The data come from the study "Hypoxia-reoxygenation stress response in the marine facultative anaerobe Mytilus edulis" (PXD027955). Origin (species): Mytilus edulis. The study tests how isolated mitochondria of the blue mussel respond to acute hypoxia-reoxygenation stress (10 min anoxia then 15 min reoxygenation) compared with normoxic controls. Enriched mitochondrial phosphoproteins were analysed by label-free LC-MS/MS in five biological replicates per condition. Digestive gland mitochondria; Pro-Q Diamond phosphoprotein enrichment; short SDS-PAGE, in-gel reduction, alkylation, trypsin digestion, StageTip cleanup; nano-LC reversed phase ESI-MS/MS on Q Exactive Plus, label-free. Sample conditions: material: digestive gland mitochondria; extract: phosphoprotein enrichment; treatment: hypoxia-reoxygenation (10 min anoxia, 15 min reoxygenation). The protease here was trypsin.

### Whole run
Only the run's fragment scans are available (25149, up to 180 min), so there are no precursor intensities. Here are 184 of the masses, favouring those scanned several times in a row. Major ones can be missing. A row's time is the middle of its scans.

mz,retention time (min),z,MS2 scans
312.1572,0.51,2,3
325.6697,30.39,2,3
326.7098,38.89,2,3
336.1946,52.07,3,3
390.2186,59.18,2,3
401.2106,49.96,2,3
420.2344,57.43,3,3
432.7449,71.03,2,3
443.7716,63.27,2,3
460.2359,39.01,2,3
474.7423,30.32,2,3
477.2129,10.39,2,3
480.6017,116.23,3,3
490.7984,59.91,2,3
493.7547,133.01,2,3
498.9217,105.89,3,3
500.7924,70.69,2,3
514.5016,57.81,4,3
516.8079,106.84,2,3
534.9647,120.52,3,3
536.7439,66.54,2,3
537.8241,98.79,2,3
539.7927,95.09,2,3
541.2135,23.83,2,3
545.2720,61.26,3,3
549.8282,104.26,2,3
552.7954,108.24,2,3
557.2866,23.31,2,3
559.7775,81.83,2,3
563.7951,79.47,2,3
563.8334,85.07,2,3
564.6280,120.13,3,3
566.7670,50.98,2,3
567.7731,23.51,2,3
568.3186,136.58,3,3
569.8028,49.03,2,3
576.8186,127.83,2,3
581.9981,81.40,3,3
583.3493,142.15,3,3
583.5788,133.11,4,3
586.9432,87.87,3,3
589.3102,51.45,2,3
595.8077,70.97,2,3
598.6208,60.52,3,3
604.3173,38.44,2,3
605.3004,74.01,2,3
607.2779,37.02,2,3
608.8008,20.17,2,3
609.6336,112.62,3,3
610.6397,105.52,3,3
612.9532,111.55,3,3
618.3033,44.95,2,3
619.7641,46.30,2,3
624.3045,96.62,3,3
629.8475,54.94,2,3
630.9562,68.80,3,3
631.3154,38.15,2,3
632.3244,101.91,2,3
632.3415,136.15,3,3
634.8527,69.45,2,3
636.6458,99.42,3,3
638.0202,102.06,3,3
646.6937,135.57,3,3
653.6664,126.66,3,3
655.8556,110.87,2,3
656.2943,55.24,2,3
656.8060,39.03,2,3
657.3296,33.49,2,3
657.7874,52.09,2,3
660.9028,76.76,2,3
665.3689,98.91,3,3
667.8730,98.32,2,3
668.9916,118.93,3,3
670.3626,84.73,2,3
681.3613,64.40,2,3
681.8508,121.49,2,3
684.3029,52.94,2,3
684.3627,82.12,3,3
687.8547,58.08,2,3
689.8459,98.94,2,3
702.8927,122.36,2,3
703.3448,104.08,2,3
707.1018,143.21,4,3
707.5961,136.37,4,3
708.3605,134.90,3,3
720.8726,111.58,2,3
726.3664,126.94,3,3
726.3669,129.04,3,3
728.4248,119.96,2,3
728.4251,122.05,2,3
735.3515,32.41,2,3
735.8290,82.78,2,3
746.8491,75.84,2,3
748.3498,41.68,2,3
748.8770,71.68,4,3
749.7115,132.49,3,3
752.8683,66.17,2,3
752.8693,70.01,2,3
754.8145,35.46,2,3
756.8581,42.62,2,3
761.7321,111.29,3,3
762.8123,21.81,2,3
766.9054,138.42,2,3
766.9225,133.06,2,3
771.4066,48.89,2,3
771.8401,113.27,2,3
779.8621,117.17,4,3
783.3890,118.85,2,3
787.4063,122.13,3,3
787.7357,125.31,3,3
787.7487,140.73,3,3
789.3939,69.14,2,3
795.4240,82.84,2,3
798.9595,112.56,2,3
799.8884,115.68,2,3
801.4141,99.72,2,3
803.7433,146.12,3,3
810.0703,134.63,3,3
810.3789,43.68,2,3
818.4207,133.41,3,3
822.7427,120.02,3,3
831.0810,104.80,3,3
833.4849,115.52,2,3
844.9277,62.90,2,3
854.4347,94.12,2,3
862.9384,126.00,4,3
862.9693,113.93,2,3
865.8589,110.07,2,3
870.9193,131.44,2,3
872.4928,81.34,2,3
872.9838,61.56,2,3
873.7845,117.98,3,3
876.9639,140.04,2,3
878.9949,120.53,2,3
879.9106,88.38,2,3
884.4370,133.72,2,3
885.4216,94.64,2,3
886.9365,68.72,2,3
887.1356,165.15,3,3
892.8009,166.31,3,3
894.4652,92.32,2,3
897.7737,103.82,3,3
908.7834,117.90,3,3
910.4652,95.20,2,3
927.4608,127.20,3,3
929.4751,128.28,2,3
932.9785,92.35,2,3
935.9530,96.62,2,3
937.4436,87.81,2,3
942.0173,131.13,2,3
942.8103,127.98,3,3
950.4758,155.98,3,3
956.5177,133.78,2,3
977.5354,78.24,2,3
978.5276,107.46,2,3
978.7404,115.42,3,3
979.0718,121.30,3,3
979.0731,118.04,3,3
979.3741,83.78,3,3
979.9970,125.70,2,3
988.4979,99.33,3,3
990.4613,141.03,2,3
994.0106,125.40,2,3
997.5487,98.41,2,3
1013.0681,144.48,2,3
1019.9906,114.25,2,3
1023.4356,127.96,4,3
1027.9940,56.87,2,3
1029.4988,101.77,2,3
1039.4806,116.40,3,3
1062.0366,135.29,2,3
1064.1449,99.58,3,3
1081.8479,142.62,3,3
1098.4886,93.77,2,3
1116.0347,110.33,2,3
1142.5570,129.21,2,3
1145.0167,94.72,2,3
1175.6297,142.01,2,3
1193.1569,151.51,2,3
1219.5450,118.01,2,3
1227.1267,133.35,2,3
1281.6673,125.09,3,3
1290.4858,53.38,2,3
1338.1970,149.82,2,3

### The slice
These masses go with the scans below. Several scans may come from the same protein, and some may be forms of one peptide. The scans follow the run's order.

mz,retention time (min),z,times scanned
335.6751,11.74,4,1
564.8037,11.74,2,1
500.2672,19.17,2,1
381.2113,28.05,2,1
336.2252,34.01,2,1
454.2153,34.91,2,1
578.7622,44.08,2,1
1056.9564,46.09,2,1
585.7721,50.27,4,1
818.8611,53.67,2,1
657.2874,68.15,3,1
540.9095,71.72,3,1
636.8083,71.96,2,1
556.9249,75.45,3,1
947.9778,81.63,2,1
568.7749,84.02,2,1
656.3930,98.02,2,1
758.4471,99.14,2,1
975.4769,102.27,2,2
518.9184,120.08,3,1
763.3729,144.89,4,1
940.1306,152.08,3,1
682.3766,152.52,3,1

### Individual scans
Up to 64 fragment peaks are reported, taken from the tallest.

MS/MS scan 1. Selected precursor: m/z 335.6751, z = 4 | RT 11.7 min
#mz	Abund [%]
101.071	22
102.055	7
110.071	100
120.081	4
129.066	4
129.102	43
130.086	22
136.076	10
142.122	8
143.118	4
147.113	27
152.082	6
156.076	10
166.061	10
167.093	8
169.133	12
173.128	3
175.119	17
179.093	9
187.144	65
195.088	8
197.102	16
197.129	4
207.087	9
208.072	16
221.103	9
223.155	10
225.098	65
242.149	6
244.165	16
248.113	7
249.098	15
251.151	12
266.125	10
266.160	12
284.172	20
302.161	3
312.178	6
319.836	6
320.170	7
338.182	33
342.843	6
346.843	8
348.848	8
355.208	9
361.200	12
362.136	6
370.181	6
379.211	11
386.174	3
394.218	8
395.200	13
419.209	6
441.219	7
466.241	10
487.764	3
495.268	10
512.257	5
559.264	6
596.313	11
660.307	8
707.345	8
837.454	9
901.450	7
Peak identities: 101.071 imm. Q | 110.071 imm. H | 129.102 y1-H2O+ | 130.086 y1-NH3+ | 147.113 y1+ | 187.144 a2+ | 197.129 b2-H2O+ | 266.160 y2-H2O+ | 284.172 y2+ | 320.170 int. LSH-H2O | 338.182 int. LSH | 346.843 y8+++ | 386.174 y6-NH3++ | 394.218 y3-H2O+ | 395.200 y3-NH3+ | 466.241 int. SHLQ | 495.268 y4-CH4SO+ | 559.264 y4+ | 596.313 y5-CH4SO+ | 660.307 y5+ | 837.454 y7-CH4SO+ | 901.450 y7+
Potential peptides:
- TLSHLQTM[+15.9949]QHK	99%

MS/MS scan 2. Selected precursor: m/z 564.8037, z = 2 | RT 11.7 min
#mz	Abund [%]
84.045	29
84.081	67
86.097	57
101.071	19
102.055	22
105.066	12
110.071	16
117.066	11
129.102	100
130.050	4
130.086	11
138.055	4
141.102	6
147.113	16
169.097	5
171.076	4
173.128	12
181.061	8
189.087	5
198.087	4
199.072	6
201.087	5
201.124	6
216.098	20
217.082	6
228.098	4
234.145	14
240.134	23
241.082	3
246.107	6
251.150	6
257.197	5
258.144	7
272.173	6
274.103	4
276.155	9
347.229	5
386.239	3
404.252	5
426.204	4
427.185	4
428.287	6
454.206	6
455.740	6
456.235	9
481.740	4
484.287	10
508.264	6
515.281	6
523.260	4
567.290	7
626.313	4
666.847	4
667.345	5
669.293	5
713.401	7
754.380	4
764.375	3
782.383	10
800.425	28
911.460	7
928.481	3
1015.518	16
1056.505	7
Peak identities: 84.045 imm. Q-NH3 | 84.081 imm. K-NH3 | 86.097 imm. L/I | 101.071 imm. Q | 110.071 imm. H | 129.102 y1-H2O+ | 130.086 y1-NH3+ | 147.113 y1+ | 173.128 a2+ | 201.124 b2+ | 234.145 y2+ | 347.229 y3+ | 454.206 int. STQH | 455.740 y8-H2O++ | 456.235 y8-NH3++ | 484.287 y4+ | 508.264 y9++ | 713.401 y6+ | 754.380 a7+ | 764.375 b7-H2O+ | 782.383 b7+ | 800.425 y7+ | 911.460 y8-NH3+ | 928.481 y8+ | 1015.518 y9+
Potential peptides:
- ISQSTQHISK	50%
- LSQSTQHISK	50%
The sequence fits with Ile and with Leu.

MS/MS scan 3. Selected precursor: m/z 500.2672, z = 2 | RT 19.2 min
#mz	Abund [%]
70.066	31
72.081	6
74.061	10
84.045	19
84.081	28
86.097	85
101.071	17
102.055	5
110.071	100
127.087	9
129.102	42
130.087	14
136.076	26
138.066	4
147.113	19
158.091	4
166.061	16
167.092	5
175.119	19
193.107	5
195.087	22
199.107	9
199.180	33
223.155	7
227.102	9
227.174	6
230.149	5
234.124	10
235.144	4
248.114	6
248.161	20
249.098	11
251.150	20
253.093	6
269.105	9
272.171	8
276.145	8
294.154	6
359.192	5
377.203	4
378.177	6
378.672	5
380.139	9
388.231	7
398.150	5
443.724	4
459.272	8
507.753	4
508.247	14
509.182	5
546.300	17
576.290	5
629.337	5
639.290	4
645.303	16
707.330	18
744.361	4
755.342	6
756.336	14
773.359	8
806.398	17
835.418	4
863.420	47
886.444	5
Peak identities: 74.061 imm. T | 84.045 imm. E-H2O | 84.081 imm. K-NH3 | 86.097 imm. L/I | 101.071 imm. Q | 102.055 imm. E | 110.071 imm. H | 129.102 y1-H2O+ | 130.087 y1-NH3+ | 147.113 y1+ | 199.180 a2+ | 227.174 b2+ | 230.149 y2-H2O+ | 248.161 y2+ | 378.177 y6-H2O++ | 378.672 y6-NH3++ | 380.139 int. EHM-H2O | 398.150 int. EHM | 443.724 y7++ | 508.247 int. IQEH | 645.303 y5+ | 756.336 y6-NH3+ | 773.359 y6+ | 835.418 b7-H2O+ | 886.444 y7+
Potential peptides:
- IIQEHMTK	99%
Further peaks fit a co-eluting peptide: HGVMLC[+57.0215]QR, charge 2, m/z 500.74; its peaks: 175.119 y1+ | 195.087 b2+ | 294.154 b3+ | 576.290 y4+ | 707.330 y5+ | 806.398 y6+ | 863.420 y7+

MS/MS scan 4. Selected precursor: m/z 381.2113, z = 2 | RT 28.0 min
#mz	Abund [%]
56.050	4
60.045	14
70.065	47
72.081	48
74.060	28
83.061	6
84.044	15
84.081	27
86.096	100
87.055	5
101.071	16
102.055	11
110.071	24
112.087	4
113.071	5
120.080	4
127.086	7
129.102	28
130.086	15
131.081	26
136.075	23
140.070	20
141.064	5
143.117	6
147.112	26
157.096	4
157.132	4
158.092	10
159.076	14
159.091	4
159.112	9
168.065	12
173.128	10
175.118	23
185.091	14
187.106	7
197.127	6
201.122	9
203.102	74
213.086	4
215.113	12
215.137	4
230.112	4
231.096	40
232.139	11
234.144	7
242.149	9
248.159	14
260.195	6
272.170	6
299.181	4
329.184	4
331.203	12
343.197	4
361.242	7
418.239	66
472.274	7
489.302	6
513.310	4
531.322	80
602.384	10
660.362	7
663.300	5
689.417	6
Peak identities: 60.045 imm. S | 72.081 imm. V | 74.060 a1+ | 84.044 imm. E-H2O | 86.096 imm. L/I | 102.055 imm. E | 112.087 imm. R-NH3 | 129.102 int. VG-CO | 157.096 int. VG | 158.092 y1-NH3+ | 159.112 int. SV-CO | 173.128 int. IS-CO | 175.118 y1+ | 187.106 int. SV | 201.122 int. IS | 203.102 a2+ | 213.086 b2-H2O+ | 215.113 y2-NH3+ | 231.096 b2+ | 232.139 y2+ | 418.239 y4+ | 513.310 y5-H2O+ | 531.322 y5+ | 660.362 y6+
Potential peptides:
- TEISVGR	99%

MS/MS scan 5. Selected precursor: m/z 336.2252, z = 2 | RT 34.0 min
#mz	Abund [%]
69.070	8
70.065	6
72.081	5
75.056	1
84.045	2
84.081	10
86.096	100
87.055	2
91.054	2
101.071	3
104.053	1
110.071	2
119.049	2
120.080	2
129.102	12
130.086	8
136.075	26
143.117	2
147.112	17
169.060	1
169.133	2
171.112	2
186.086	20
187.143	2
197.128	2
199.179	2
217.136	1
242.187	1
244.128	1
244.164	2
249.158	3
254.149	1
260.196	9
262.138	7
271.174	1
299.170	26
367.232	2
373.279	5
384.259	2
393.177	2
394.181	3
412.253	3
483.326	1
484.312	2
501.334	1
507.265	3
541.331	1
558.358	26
Peak identities: 72.081 imm. V | 84.081 imm. K-NH3 | 86.096 imm. L/I | 129.102 y1-H2O+ | 130.086 y1-NH3+ | 143.117 a2+ | 147.112 y1+ | 171.112 b2+ | 242.187 y2-H2O+ | 260.196 y2+ | 271.174 a4+ | 299.170 b4+ | 373.279 y3+ | 384.259 a5+ | 412.253 b5+ | 484.312 y5-NH3+ | 501.334 y5+
Potential peptides:
- AVAGLIK	40%
- LGIGALK	15%
Different peptides fit this precursor.

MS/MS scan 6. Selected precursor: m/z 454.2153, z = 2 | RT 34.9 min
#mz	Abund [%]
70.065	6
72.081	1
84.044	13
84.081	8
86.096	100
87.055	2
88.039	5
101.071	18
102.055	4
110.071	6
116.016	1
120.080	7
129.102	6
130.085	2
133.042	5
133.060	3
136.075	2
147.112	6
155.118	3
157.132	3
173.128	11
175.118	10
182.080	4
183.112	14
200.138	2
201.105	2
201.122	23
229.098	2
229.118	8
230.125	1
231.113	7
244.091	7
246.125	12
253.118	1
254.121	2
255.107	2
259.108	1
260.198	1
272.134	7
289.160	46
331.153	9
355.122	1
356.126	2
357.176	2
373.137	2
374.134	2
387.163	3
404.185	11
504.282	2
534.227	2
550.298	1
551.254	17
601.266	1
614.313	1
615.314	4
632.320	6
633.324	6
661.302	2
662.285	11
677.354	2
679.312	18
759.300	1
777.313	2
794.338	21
Peak identities: 84.044 imm. Q-NH3 | 86.096 imm. L/I | 87.055 imm. N | 88.039 imm. D | 101.071 imm. Q | 120.080 imm. F | 175.118 y1+ | 201.122 a2+ | 229.118 b2+ | 244.091 int. DQ | 272.134 y2-NH3+ | 289.160 y2+ | 331.153 y5-H2O++ | 357.176 b3+ | 387.163 y3-NH3+ | 404.185 y3+ | 534.227 y4-NH3+ | 551.254 y4+ | 661.302 y5-H2O+ | 662.285 y5-NH3+ | 679.312 y5+ | 777.313 y6-NH3+ | 794.338 y6+
Potential peptides:
- LDQFDNR	99%

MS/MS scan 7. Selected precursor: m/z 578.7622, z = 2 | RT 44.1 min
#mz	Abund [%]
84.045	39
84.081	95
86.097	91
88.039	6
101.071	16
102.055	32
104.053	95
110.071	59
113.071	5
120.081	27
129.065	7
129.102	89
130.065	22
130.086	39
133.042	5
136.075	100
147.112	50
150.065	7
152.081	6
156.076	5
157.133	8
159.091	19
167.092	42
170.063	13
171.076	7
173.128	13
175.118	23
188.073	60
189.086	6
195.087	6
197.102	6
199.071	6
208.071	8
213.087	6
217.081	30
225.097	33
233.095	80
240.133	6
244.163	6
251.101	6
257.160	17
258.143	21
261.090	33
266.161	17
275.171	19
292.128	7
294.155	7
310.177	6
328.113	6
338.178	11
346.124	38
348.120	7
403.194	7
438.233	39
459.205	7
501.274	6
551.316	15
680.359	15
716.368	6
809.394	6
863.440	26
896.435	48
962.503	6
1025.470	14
Peak identities: 84.045 imm. E-H2O | 84.081 imm. K-NH3 | 86.097 imm. L/I | 101.071 imm. Q | 102.055 imm. E | 104.053 imm. M | 129.102 y1-H2O+ | 130.086 y1-NH3+ | 136.075 imm. Y | 147.112 y1+ | 189.086 int. ES-CO | 199.071 int. ES-H2O | 217.081 int. ES | 233.095 a2+ | 257.160 y2-H2O+ | 258.143 y2-NH3+ | 261.090 b2+ | 275.171 y2+ | 292.128 int. YQ | 328.113 int. ESE-H2O | 346.124 int. ESE | 348.120 b3+ | 438.233 y3+ | 459.205 int. SEEL | 551.316 y4+ | 680.359 y5+ | 809.394 y6+ | 896.435 y7+ | 1025.470 y8+
Potential peptides:
- MESEELYQK	99%

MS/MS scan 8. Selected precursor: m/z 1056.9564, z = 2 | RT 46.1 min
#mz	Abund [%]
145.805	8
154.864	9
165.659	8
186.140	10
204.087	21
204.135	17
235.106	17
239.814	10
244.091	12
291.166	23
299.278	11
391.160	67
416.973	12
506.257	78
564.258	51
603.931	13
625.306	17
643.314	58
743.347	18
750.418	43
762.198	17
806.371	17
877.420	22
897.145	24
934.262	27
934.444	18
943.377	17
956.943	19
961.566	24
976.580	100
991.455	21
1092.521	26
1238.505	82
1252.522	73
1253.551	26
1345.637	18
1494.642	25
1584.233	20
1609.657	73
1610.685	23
Peak identities: 204.135 y2+ | 235.106 a2+ | 244.091 int. DQ | 291.166 y3+ | 391.160 b3+ | 506.257 y5+ | 625.306 y6-H2O+ | 643.314 y6+ | 806.371 y7+ | 877.420 y8+ | 991.455 y9+ | 1092.521 y10+ | 1252.522 y11+ | 1494.642 y13+ | 1609.657 y14+
Potential peptides:
- FDQIDNQC[+57.0215]TNAYHSQSGK	99%

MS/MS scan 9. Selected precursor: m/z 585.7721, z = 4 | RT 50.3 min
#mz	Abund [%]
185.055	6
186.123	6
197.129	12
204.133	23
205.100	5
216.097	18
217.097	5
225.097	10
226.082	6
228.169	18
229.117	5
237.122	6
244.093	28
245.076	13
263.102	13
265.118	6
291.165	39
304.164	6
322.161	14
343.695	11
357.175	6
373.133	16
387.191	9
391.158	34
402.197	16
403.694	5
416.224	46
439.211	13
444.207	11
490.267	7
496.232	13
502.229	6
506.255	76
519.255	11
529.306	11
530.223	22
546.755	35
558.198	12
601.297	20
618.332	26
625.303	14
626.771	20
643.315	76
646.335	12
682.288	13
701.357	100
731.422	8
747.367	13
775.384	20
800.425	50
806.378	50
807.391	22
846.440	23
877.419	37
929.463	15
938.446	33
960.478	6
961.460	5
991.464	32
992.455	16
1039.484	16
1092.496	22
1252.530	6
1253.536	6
Compared with scan 8, this peptide measures about 227.16 Da heavier. Recurring here: that scan's y2+, y3+, y5+, y6+, y7+, y8+, y9+ and y11+. Moved by the same mass: that scan's b3+ to 618.332 (b5+ here).
Peak identities: 186.123 y2-H2O+ | 204.133 y2+ | 216.097 int. TN | 225.097 int. HS | 228.169 b2+ | 229.117 int. ID | 237.122 b4-NH3++ | 244.093 int. DQ | 263.102 int. FD | 291.165 y3+ | 322.161 y6++ | 357.175 int. DQI | 391.158 int. FDQ | 402.197 y4-NH3+ | 403.694 y7++ | 439.211 y8++ | 490.267 b4+ | 496.232 y9++ | 506.255 y5+ | 519.255 int. KFDQ | 546.755 y10++ | 601.297 b5-NH3+ | 618.332 b5+ | 625.303 y6-H2O+ | 626.771 y11++ | 643.315 y6+ | 682.288 y12-NH3++ | 731.422 b6+ | 806.378 y7+ | 846.440 b7+ | 877.419 y8+ | 960.478 b8+ | 991.464 y9+ | 1092.496 y10+ | 1252.530 y11+ | 1253.536 y11+ M+1
Potential peptides:
- VKFDQIDNQC[+57.0215]TNAYHSQSGK	99%

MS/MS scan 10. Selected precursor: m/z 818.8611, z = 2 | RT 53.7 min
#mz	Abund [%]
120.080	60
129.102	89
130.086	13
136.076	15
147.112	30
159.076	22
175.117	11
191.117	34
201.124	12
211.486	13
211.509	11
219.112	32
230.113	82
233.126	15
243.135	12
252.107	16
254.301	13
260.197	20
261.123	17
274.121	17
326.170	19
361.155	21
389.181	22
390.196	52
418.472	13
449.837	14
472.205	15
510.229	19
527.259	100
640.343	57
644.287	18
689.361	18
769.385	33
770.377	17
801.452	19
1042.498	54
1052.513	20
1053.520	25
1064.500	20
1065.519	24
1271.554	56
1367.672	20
Peak identities: 120.080 imm. F | 129.102 y1-H2O+ | 130.086 y1-NH3+ | 147.112 y1+ | 191.117 a2+ | 219.112 b2+ | 243.135 int. LE | 252.107 int. HN | 274.121 int. C[+57.0215]L | 390.196 y3+ | 510.229 y4-NH3+ | 527.259 y4+ | 640.343 y5+ | 769.385 y6+ | 1042.498 y8+ | 1271.554 y10+
Potential peptides:
- AFM[+15.9949]DNC[+57.0215]LEIHNEK	99%

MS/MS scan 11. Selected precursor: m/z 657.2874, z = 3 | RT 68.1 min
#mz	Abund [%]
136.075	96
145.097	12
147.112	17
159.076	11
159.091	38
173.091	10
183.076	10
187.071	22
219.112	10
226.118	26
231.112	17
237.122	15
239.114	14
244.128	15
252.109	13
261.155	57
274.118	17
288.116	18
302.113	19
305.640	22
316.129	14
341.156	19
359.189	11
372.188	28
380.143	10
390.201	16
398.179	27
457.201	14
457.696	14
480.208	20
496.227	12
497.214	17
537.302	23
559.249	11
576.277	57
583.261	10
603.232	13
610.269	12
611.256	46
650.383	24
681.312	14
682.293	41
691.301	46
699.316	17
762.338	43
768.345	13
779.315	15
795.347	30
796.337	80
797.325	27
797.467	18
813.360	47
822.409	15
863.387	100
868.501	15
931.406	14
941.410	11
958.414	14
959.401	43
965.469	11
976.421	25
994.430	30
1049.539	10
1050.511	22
Peak identities: 145.097 int. TA-CO | 147.112 y1+ | 159.076 int. AD-CO | 159.091 imm. W | 173.091 int. TA | 187.071 int. AD | 239.114 int. TH | 244.128 y2-NH3+ | 252.109 int. HN | 261.155 y2+ | 274.118 int. DW-CO | 288.116 int. TAD | 302.113 int. DW | 305.640 b5-H2O++ | 316.129 int. WE | 341.156 b6-H2O++ | 372.188 y3-H2O+ | 390.201 y3+ | 398.179 b7-H2O++ | 496.227 b4-H2O+ | 497.214 b4-NH3+ | 559.249 y4-NH3+ | 576.277 y4+ | 610.269 b5-H2O+ | 611.256 b5-NH3+ | 681.312 b6-H2O+ | 682.293 b6-NH3+ | 691.301 y5+ | 699.316 b6+ | 762.338 y6+ | 795.347 b7-H2O+ | 796.337 b7-NH3+ | 813.360 b7+ | 863.387 y7+
Potential peptides:
- QFTHNANFM[+15.9949]TADWENK	99%

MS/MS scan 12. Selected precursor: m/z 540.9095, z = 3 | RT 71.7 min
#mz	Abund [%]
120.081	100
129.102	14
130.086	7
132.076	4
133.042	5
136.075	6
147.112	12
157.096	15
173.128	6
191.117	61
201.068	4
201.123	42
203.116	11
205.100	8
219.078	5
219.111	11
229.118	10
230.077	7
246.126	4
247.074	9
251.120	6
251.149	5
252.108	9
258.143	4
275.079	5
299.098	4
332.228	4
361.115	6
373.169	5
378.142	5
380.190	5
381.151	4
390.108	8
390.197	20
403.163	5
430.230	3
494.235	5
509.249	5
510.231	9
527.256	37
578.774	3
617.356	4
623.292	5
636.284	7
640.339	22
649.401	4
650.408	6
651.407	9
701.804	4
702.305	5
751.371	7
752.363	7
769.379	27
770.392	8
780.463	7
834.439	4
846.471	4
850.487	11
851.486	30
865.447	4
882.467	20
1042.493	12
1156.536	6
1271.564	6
Relative to scan 10, this peptide measures about 16.00 Da lighter. The peaks in common include that scan's b2+, y1+, y3+, y4+, y5+, y6+, y8+ and y10+.
Peak identities: 120.081 imm. F | 129.102 y1-H2O+ | 130.086 y1-NH3+ | 133.042 imm. C(cam) | 147.112 y1+ | 191.117 a2+ | 219.078 int. MD-CO | 219.111 b2+ | 230.077 int. DN | 247.074 int. MD | 251.149 int. IH | 252.108 int. HN | 258.143 y2-H2O+ | 275.079 int. NC[+57.0215] | 361.115 int. MDN | 373.169 y3-NH3+ | 380.190 int. EIH | 381.151 int. HNE | 390.108 int. DNC[+57.0215] | 390.197 y3+ | 403.163 int. C[+57.0215]LE | 494.235 int. EIHN | 509.249 y4-H2O+ | 510.231 y4-NH3+ | 527.256 y4+ | 578.774 y9++ | 636.284 y10++ | 640.339 y5+ | 701.804 y11++ | 702.305 y11++ M+1 | 751.371 y6-H2O+ | 752.363 y6-NH3+ | 769.379 y6+ | 865.447 y7-NH3+ | 882.467 y7+ | 1042.493 y8+ | 1156.536 y9+ | 1271.564 y10+
Potential peptides:
- AFMDNC[+57.0215]LEIHNEK	99%

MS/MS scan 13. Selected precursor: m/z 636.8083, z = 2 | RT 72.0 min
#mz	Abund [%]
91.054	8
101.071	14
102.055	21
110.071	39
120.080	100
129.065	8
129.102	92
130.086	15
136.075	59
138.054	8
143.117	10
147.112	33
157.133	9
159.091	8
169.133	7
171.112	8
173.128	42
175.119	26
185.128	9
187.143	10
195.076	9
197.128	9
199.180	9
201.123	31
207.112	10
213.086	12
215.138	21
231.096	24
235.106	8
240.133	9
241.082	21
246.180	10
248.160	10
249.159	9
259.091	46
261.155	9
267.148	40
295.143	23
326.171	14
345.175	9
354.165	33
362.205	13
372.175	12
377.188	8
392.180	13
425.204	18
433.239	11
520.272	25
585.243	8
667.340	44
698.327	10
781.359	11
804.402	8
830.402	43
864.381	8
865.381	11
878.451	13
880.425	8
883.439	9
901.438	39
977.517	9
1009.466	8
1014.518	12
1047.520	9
Peak identities: 102.055 a1+ | 120.080 imm. F | 129.102 y1-H2O+ | 130.086 y1-NH3+ | 136.075 imm. Y | 147.112 y1+ | 157.133 int. IA-CO | 185.128 int. IA | 207.112 int. AY-CO | 231.096 a2+ | 235.106 int. AY | 241.082 b2-H2O+ | 248.160 y2+ | 259.091 b2+ | 345.175 y3-NH3+ | 354.165 b3-H2O+ | 362.205 y3+ | 372.175 b3+ | 425.204 b4-H2O+ | 433.239 y4+ | 520.272 y5+ | 667.340 y6+ | 830.402 y7+ | 901.438 y8+ | 1014.518 y9+
Potential peptides:
- EEIAYFSANTK	99%

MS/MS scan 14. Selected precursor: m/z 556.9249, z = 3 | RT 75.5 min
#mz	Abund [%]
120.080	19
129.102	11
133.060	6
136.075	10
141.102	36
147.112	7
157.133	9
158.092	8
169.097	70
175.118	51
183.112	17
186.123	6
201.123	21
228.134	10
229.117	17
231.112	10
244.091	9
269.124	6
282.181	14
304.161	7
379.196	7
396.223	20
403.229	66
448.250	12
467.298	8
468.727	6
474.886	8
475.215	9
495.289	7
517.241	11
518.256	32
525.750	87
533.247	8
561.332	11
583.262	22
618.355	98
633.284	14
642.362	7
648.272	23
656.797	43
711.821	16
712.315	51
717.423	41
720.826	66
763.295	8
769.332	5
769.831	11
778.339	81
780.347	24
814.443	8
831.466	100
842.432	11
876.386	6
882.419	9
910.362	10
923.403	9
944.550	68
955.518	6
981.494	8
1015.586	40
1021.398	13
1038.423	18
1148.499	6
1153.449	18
Peak identities: 120.080 imm. F | 158.092 y1-NH3+ | 175.118 y1+ | 201.123 a2+ | 229.117 b2+ | 244.091 int. DQ | 304.161 y2+ | 403.229 y3+ | 468.727 y7++ | 517.241 y8-NH3++ | 518.256 y4+ | 525.750 y8++ | 533.247 int. FDNR | 583.262 y9++ | 633.284 y5+ | 656.797 y10++ | 711.821 y11-H2O++ | 712.315 y11-NH3++ | 720.826 y11++ | 769.332 y12-H2O++ | 769.831 y12-NH3++ | 778.339 y12++ | 780.347 y6+ | 1148.499 y9-NH3+
Potential peptides:
- LDQFDNRFDDVER	99%

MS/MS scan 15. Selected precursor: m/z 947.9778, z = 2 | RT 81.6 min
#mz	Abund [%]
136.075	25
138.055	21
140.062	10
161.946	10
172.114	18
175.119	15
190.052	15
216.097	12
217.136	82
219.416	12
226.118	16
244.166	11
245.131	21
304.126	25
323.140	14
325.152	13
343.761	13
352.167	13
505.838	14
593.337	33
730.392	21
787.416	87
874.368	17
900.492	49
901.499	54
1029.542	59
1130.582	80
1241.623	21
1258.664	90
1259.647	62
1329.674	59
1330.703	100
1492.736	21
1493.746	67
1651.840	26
Peak identities: 136.075 imm. Y | 175.119 y1+ | 217.136 a2+ | 245.131 b2+ | 593.337 y5+ | 730.392 y6+ | 787.416 y7+ | 900.492 y8+ | 901.499 y8+ M+1 | 1029.542 y9+ | 1130.582 y10+ | 1241.623 y11-NH3+ | 1258.664 y11+ | 1329.674 y12+ | 1492.736 y13+
Potential peptides:
- MIGTYAQTELGHGTFIR	99%

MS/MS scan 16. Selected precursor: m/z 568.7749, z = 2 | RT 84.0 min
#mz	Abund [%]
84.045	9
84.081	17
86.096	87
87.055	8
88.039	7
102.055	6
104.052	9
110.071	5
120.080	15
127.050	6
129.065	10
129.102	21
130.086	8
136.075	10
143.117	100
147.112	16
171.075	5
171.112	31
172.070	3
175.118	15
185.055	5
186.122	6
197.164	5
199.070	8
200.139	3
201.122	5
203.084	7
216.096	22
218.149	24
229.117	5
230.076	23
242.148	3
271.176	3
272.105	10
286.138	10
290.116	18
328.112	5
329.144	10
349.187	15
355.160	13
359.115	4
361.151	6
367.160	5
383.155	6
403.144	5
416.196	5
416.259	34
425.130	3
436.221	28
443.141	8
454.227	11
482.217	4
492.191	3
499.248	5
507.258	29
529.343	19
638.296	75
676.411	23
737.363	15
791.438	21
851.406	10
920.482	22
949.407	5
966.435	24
Peak identities: 84.081 imm. K-NH3 | 86.096 imm. L/I | 87.055 imm. N | 88.039 imm. D | 104.052 imm. M | 129.102 y1-H2O+ | 130.086 y1-NH3+ | 143.117 a2+ | 147.112 y1+ | 171.112 b2+ | 200.139 y2-H2O+ | 201.122 y2-NH3+ | 203.084 int. MA | 218.149 y2+ | 229.117 int. LD | 230.076 int. DN | 272.105 int. MAS-H2O | 286.138 b3+ | 290.116 int. MAS | 329.144 int. DNV | 349.187 y3+ | 361.151 int. ASMA | 383.155 b4-NH3+ | 416.196 int. NVMA | 436.221 y4+ | 482.217 b5-NH3+ | 499.248 b5+ | 507.258 y5+ | 638.296 y6+ | 737.363 y7+ | 851.406 y8+ | 949.407 y9-NH3+ | 966.435 y9+
Potential peptides:
- GLDNVMASMAK	99%

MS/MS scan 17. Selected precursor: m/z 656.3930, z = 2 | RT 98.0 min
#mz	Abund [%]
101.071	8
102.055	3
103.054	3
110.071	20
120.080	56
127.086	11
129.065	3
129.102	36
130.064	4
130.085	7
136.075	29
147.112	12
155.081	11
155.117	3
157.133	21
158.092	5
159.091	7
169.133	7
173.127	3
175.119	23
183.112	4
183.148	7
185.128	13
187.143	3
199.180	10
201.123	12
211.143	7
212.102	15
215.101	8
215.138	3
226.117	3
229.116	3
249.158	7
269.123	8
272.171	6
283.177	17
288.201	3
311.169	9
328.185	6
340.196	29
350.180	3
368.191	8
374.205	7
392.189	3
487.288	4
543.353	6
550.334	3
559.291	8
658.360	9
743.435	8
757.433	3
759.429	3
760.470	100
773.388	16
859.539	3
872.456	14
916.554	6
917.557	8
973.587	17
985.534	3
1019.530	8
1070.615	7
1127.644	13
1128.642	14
Peak identities: 136.075 imm. Y | 157.133 a2+ | 158.092 y1-NH3+ | 175.119 y1+ | 185.128 b2+ | 212.102 int. GPG | 269.123 int. GPGG | 311.169 int. PGGV | 374.205 int. PLY | 487.288 y9++ | 550.334 y4+ | 743.435 y6-NH3+ | 760.470 y6+ | 859.539 y7+ | 916.554 y8+ | 973.587 y9+ | 1070.615 y10+ | 1127.644 y11+ | 1128.642 y11+ M+1
Potential peptides:
- ALGPGGVPLYLVR	99%

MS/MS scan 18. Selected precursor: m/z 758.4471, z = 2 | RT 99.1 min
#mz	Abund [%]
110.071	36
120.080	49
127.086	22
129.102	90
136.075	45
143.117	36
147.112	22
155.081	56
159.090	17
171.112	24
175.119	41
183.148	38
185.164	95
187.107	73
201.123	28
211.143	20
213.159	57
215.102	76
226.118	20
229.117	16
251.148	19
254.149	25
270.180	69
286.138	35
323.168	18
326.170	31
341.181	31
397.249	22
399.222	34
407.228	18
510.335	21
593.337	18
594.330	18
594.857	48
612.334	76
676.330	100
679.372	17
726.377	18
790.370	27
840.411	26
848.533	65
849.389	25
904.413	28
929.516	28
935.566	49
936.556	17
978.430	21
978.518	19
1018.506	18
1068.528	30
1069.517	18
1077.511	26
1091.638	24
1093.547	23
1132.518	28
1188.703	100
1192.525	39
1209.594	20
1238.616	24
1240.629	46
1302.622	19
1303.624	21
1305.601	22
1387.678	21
Peak identities: 110.071 imm. H | 129.102 y1-H2O+ | 147.112 y1+ | 187.107 a2+ | 215.102 b2+ | 254.149 int. PGV | 341.181 int. PGVS | 397.249 y3+ | 407.228 b4-H2O+ | 510.335 y4+ | 594.857 y11++ | 848.533 y7+ | 935.566 y8+ | 1091.638 y10+ | 1188.703 y11+
Potential peptides:
- DVIPGVSPQILHIK	99%
Further peaks fit a co-eluting peptide: VLGLDINNPGDM[+15.9949]LK, charge 2, m/z 757.90; its peaks: 213.159 b2+ | 270.180 b3+ | 676.330 y6+ | 790.370 y7+ | 904.413 y8+ | 1132.518 y10+ | 1302.622 y12+

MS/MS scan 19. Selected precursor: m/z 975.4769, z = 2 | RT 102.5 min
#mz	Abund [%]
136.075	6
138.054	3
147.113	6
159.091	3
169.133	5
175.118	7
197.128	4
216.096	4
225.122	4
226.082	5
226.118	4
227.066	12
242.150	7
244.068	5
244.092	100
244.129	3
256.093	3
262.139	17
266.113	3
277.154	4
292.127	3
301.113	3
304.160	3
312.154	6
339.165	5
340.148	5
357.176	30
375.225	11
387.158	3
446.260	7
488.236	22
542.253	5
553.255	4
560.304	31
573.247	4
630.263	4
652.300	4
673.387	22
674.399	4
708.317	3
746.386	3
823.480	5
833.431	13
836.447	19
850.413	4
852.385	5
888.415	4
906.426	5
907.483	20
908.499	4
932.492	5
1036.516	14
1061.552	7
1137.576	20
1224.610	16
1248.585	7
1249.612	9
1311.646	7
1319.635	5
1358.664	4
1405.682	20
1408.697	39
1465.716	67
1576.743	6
Peak identities: 136.075 imm. Y | 147.113 y1+ | 216.096 a2+ | 226.082 b2-H2O+ | 227.066 b2-NH3+ | 242.150 int. QL | 244.092 b2+ | 244.129 y2-H2O+ | 262.139 y2+ | 277.154 int. YI | 339.165 b3-H2O+ | 340.148 b3-NH3+ | 357.176 b3+ | 375.225 y3+ | 446.260 y4+ | 542.253 b5+ | 560.304 y5+ | 573.247 int. PSSTEA | 673.387 y6+ | 836.447 y7+ | 907.483 y8+ | 1137.576 y10+ | 1224.610 y11+ | 1311.646 y12+ | 1408.697 y13+ | 1465.716 y14+ | 1576.743 y15-NH3+
Potential peptides:
- DQLQGPSSTEAYINALDK	99%

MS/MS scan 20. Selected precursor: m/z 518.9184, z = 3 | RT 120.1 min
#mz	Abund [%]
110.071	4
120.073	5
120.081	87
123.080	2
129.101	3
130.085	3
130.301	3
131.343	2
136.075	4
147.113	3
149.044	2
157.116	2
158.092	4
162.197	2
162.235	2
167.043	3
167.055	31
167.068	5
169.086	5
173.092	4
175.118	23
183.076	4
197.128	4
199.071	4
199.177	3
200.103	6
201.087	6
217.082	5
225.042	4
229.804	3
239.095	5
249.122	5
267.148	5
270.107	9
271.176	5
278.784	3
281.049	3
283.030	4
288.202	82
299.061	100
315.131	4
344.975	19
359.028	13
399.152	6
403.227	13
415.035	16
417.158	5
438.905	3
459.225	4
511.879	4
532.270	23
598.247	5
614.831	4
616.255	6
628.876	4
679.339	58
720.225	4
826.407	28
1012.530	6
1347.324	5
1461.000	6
Peak identities: 120.081 imm. F | 158.092 y1-NH3+ | 173.092 int. TA | 175.118 y1+ | 183.076 b2-NH3+ | 199.071 int. DT-H2O | 200.103 b2+ | 201.087 int. AE | 217.082 int. DT | 271.176 y2-NH3+ | 288.202 y2+ | 315.131 b3+ | 399.152 b4-NH3+ | 403.227 y3+ | 417.158 int. DTAE | 532.270 y4+ | 598.247 b6-H2O+ | 616.255 b6+ | 679.339 y5+ | 826.407 y6+
Potential peptides:
- AQDTAELFFEDIR	99%

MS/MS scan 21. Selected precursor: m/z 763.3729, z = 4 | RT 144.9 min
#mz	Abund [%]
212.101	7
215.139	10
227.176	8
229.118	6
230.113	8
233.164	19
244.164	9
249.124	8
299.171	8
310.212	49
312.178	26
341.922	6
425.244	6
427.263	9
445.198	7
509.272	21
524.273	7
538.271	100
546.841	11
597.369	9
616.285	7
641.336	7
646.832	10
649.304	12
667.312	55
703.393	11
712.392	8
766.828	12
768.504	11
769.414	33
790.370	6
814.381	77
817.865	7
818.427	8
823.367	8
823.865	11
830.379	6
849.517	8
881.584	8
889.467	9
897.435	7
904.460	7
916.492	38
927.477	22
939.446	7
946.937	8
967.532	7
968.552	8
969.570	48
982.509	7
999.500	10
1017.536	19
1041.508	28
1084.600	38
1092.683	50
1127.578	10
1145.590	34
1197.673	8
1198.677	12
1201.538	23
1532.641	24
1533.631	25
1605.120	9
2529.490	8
Peak identities: 212.101 int. TQ-H2O | 227.176 int. LL | 229.118 int. ID | 230.113 int. TQ | 249.124 int. FT | 299.171 int. GQL | 312.178 y2+ | 427.263 b4+ | 509.272 b10++ | 538.271 y4+ | 597.369 b6+ | 646.832 b12++ | 649.304 y5-H2O+ | 667.312 y5+ | 712.392 b7+ | 766.828 y12++ | 769.414 b8+ | 814.381 y6+ | 823.367 y13++ | 823.865 y13++ M+1 | 916.492 b9+ | 927.477 y7+ | 1017.536 b10+ | 1041.508 y8+ | 1127.578 b11-H2O+ | 1145.590 b11+ | 1201.538 y9+ | 1532.641 y12+ | 1533.631 y12+ M+1
Potential peptides:
- KGQLGIDGFTQFLLSDEC[+57.0215]NLFEPEHR	99%

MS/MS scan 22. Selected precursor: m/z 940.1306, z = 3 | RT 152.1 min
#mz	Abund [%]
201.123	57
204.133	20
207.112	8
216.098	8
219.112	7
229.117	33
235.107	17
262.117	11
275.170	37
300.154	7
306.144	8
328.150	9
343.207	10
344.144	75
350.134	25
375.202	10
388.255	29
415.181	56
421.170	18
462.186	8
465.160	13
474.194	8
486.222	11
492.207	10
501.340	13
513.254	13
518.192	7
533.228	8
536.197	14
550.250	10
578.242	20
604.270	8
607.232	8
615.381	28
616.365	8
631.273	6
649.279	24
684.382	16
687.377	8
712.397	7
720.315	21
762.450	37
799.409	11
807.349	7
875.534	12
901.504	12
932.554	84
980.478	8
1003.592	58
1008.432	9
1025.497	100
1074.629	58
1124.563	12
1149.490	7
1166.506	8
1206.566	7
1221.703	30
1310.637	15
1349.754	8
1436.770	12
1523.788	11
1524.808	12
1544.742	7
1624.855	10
Peak identities: 201.123 a2+ | 204.133 y2+ | 207.112 int. AY-CO | 216.098 int. SQ | 219.112 int. FA | 229.117 b2+ | 235.107 int. AY | 262.117 int. FN | 275.170 y3+ | 300.154 int. IDA | 306.144 int. AYA | 344.144 b3+ | 350.134 int. DAY | 375.202 int. LFN | 388.255 y4+ | 415.181 b4+ | 421.170 int. DAYA | 501.340 y5+ | 550.250 a5+ | 578.242 b5+ | 615.381 y6+ | 631.273 b6-H2O+ | 649.279 b6+ | 720.315 b7+ | 762.450 y7+ | 807.349 b8+ | 875.534 y8+ | 932.554 y9+ | 1003.592 y10+ | 1008.432 b10+ | 1074.629 y11+ | 1221.703 y12+ | 1349.754 y13+ | 1624.855 y16+
Potential peptides:
- DIDAYAASNSGQTSSQFAAGLFNLLAGK at M+1	98%

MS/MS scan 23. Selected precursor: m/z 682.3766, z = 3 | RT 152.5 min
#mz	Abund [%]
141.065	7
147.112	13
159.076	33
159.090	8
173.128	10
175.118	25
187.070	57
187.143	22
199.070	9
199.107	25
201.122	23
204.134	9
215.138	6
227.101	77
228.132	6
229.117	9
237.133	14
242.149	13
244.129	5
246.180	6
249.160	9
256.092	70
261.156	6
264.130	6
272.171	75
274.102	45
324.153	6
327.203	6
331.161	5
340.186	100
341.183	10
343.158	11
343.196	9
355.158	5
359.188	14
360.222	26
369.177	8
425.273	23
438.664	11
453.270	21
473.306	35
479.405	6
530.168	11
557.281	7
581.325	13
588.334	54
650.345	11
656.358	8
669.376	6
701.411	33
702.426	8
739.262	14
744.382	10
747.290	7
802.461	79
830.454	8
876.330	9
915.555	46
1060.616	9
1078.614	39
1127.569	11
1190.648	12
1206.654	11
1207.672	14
Peak identities: 147.112 y1+ | 159.076 a2+ | 173.128 int. SL-CO | 187.070 b2+ | 187.143 int. LT-CO | 199.107 int. PE-CO | 201.122 int. SL | 215.138 int. LT | 227.101 int. PE | 228.132 int. LN | 229.117 int. ID | 242.149 int. IQ | 246.180 y2+ | 256.092 b3-H2O+ | 274.102 b3+ | 327.203 int. LNV | 340.186 int. LPE | 343.158 int. DLN | 343.196 y3-NH3+ | 360.222 y3+ | 369.177 b4-H2O+ | 453.270 int. LPEL | 473.306 y4+ | 581.325 int. PELIQ | 588.334 y5+ | 701.411 y6+ | 802.461 y7+ | 1078.614 y9+
Potential peptides:
- GESLPELIQYLTIDLNVK	99%

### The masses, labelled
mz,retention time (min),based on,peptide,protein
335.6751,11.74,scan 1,TLSHLQTM[+15.9949]QHK,"Long-chain specific acyl-CoA dehydrogenase, mitochondrial (A0A8S3TNH9)"
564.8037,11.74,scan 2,ISQSTQHISK (I or L uncertain),TIM44 (A0A8S3U6B7)
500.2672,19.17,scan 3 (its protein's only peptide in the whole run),IIQEHMTK,DDX58 (A0A8S3SU74) (rests on one peptide)
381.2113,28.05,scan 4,TEISVGR,"Long-chain specific acyl-CoA dehydrogenase, mitochondrial (A0A8S3TNH9)"
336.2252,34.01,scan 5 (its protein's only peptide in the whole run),AVAGLIK (only a guess),"FGFR10P (A0A8S3QLH4), if the peptide is right (rests on one peptide)"
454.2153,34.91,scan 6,LDQFDNR,H5p (J9QWJ4)
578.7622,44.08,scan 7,MESEELYQK,Large ribosomal subunit protein mL40 (A0A8S3QUU8)
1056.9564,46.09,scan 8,FDQIDNQC[+57.0215]TNAYHSQSGK,H5p (J9QWJ4)
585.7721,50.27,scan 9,VKFDQIDNQC[+57.0215]TNAYHSQSGK,H5p (J9QWJ4)
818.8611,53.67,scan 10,AFM[+15.9949]DNC[+57.0215]LEIHNEK,"Long-chain specific acyl-CoA dehydrogenase, mitochondrial (A0A8S3TNH9)"
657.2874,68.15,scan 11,QFTHNANFM[+15.9949]TADWENK,H5p (J9QWJ4)
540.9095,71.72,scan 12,AFMDNC[+57.0215]LEIHNEK,"Long-chain specific acyl-CoA dehydrogenase, mitochondrial (A0A8S3TNH9)"
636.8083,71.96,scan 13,EEIAYFSANTK,Phosphoinositide phospholipase C (A0A8S3VD46)
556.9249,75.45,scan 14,LDQFDNRFDDVER,H5p (J9QWJ4)
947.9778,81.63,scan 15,MIGTYAQTELGHGTFIR,Acyl-coenzyme A oxidase (A0A8S3V3H2)
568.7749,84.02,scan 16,GLDNVMASMAK,"Long-chain specific acyl-CoA dehydrogenase, mitochondrial (A0A8S3TNH9)"
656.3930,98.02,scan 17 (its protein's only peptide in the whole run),ALGPGGVPLYLVR,long-chain-fatty-acid--CoA ligase (A0A8S3TID8) (rests on one peptide)
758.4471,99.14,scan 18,DVIPGVSPQILHIK,Phosphoinositide phospholipase C (A0A8S3VD46)
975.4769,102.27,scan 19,DQLQGPSSTEAYINALDK,Phosphoinositide phospholipase C (A0A8S3VD46)
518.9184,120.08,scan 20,AQDTAELFFEDIR,"Long-chain specific acyl-CoA dehydrogenase, mitochondrial (A0A8S3TNH9)"
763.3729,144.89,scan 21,KGQLGIDGFTQFLLSDEC[+57.0215]NLFEPEHR,Phosphoinositide phospholipase C (A0A8S3VD46)
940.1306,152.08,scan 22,DIDAYAASNSGQTSSQFAAGLFNLLAGK at M+1,H5p (J9QWJ4)
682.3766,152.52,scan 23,GESLPELIQYLTIDLNVK,Acyl-coenzyme A oxidase (A0A8S3V3H2)

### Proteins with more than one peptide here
- Scans 1, 4, 10, 12, 16 and 20: 5 peptides of Long-chain specific acyl-CoA dehydrogenase, mitochondrial (MEDL_44626, A0A8S3TNH9). These scans cover residues 262-274, 330-340 and 346-376 of its 436 residues.
- Scans 6, 8, 9, 11, 14 and 22: 6 peptides of H5p (J9QWJ4). These scans cover residues 17-29, 142-157 and 163-210 of its 357 residues.
- Scans 13, 18, 19 and 21: 4 peptides of Phosphoinositide phospholipase C (MEDL_67255, A0A8S3VD46). These scans cover residues 125-150, 176-193 and 462-486 of its 981 residues.
- Scans 15 and 23: 2 peptides of Acyl-coenzyme A oxidase (MEDL_63927, A0A8S3V3H2). These scans cover residues 137-153 and 450-467 of its 640 residues.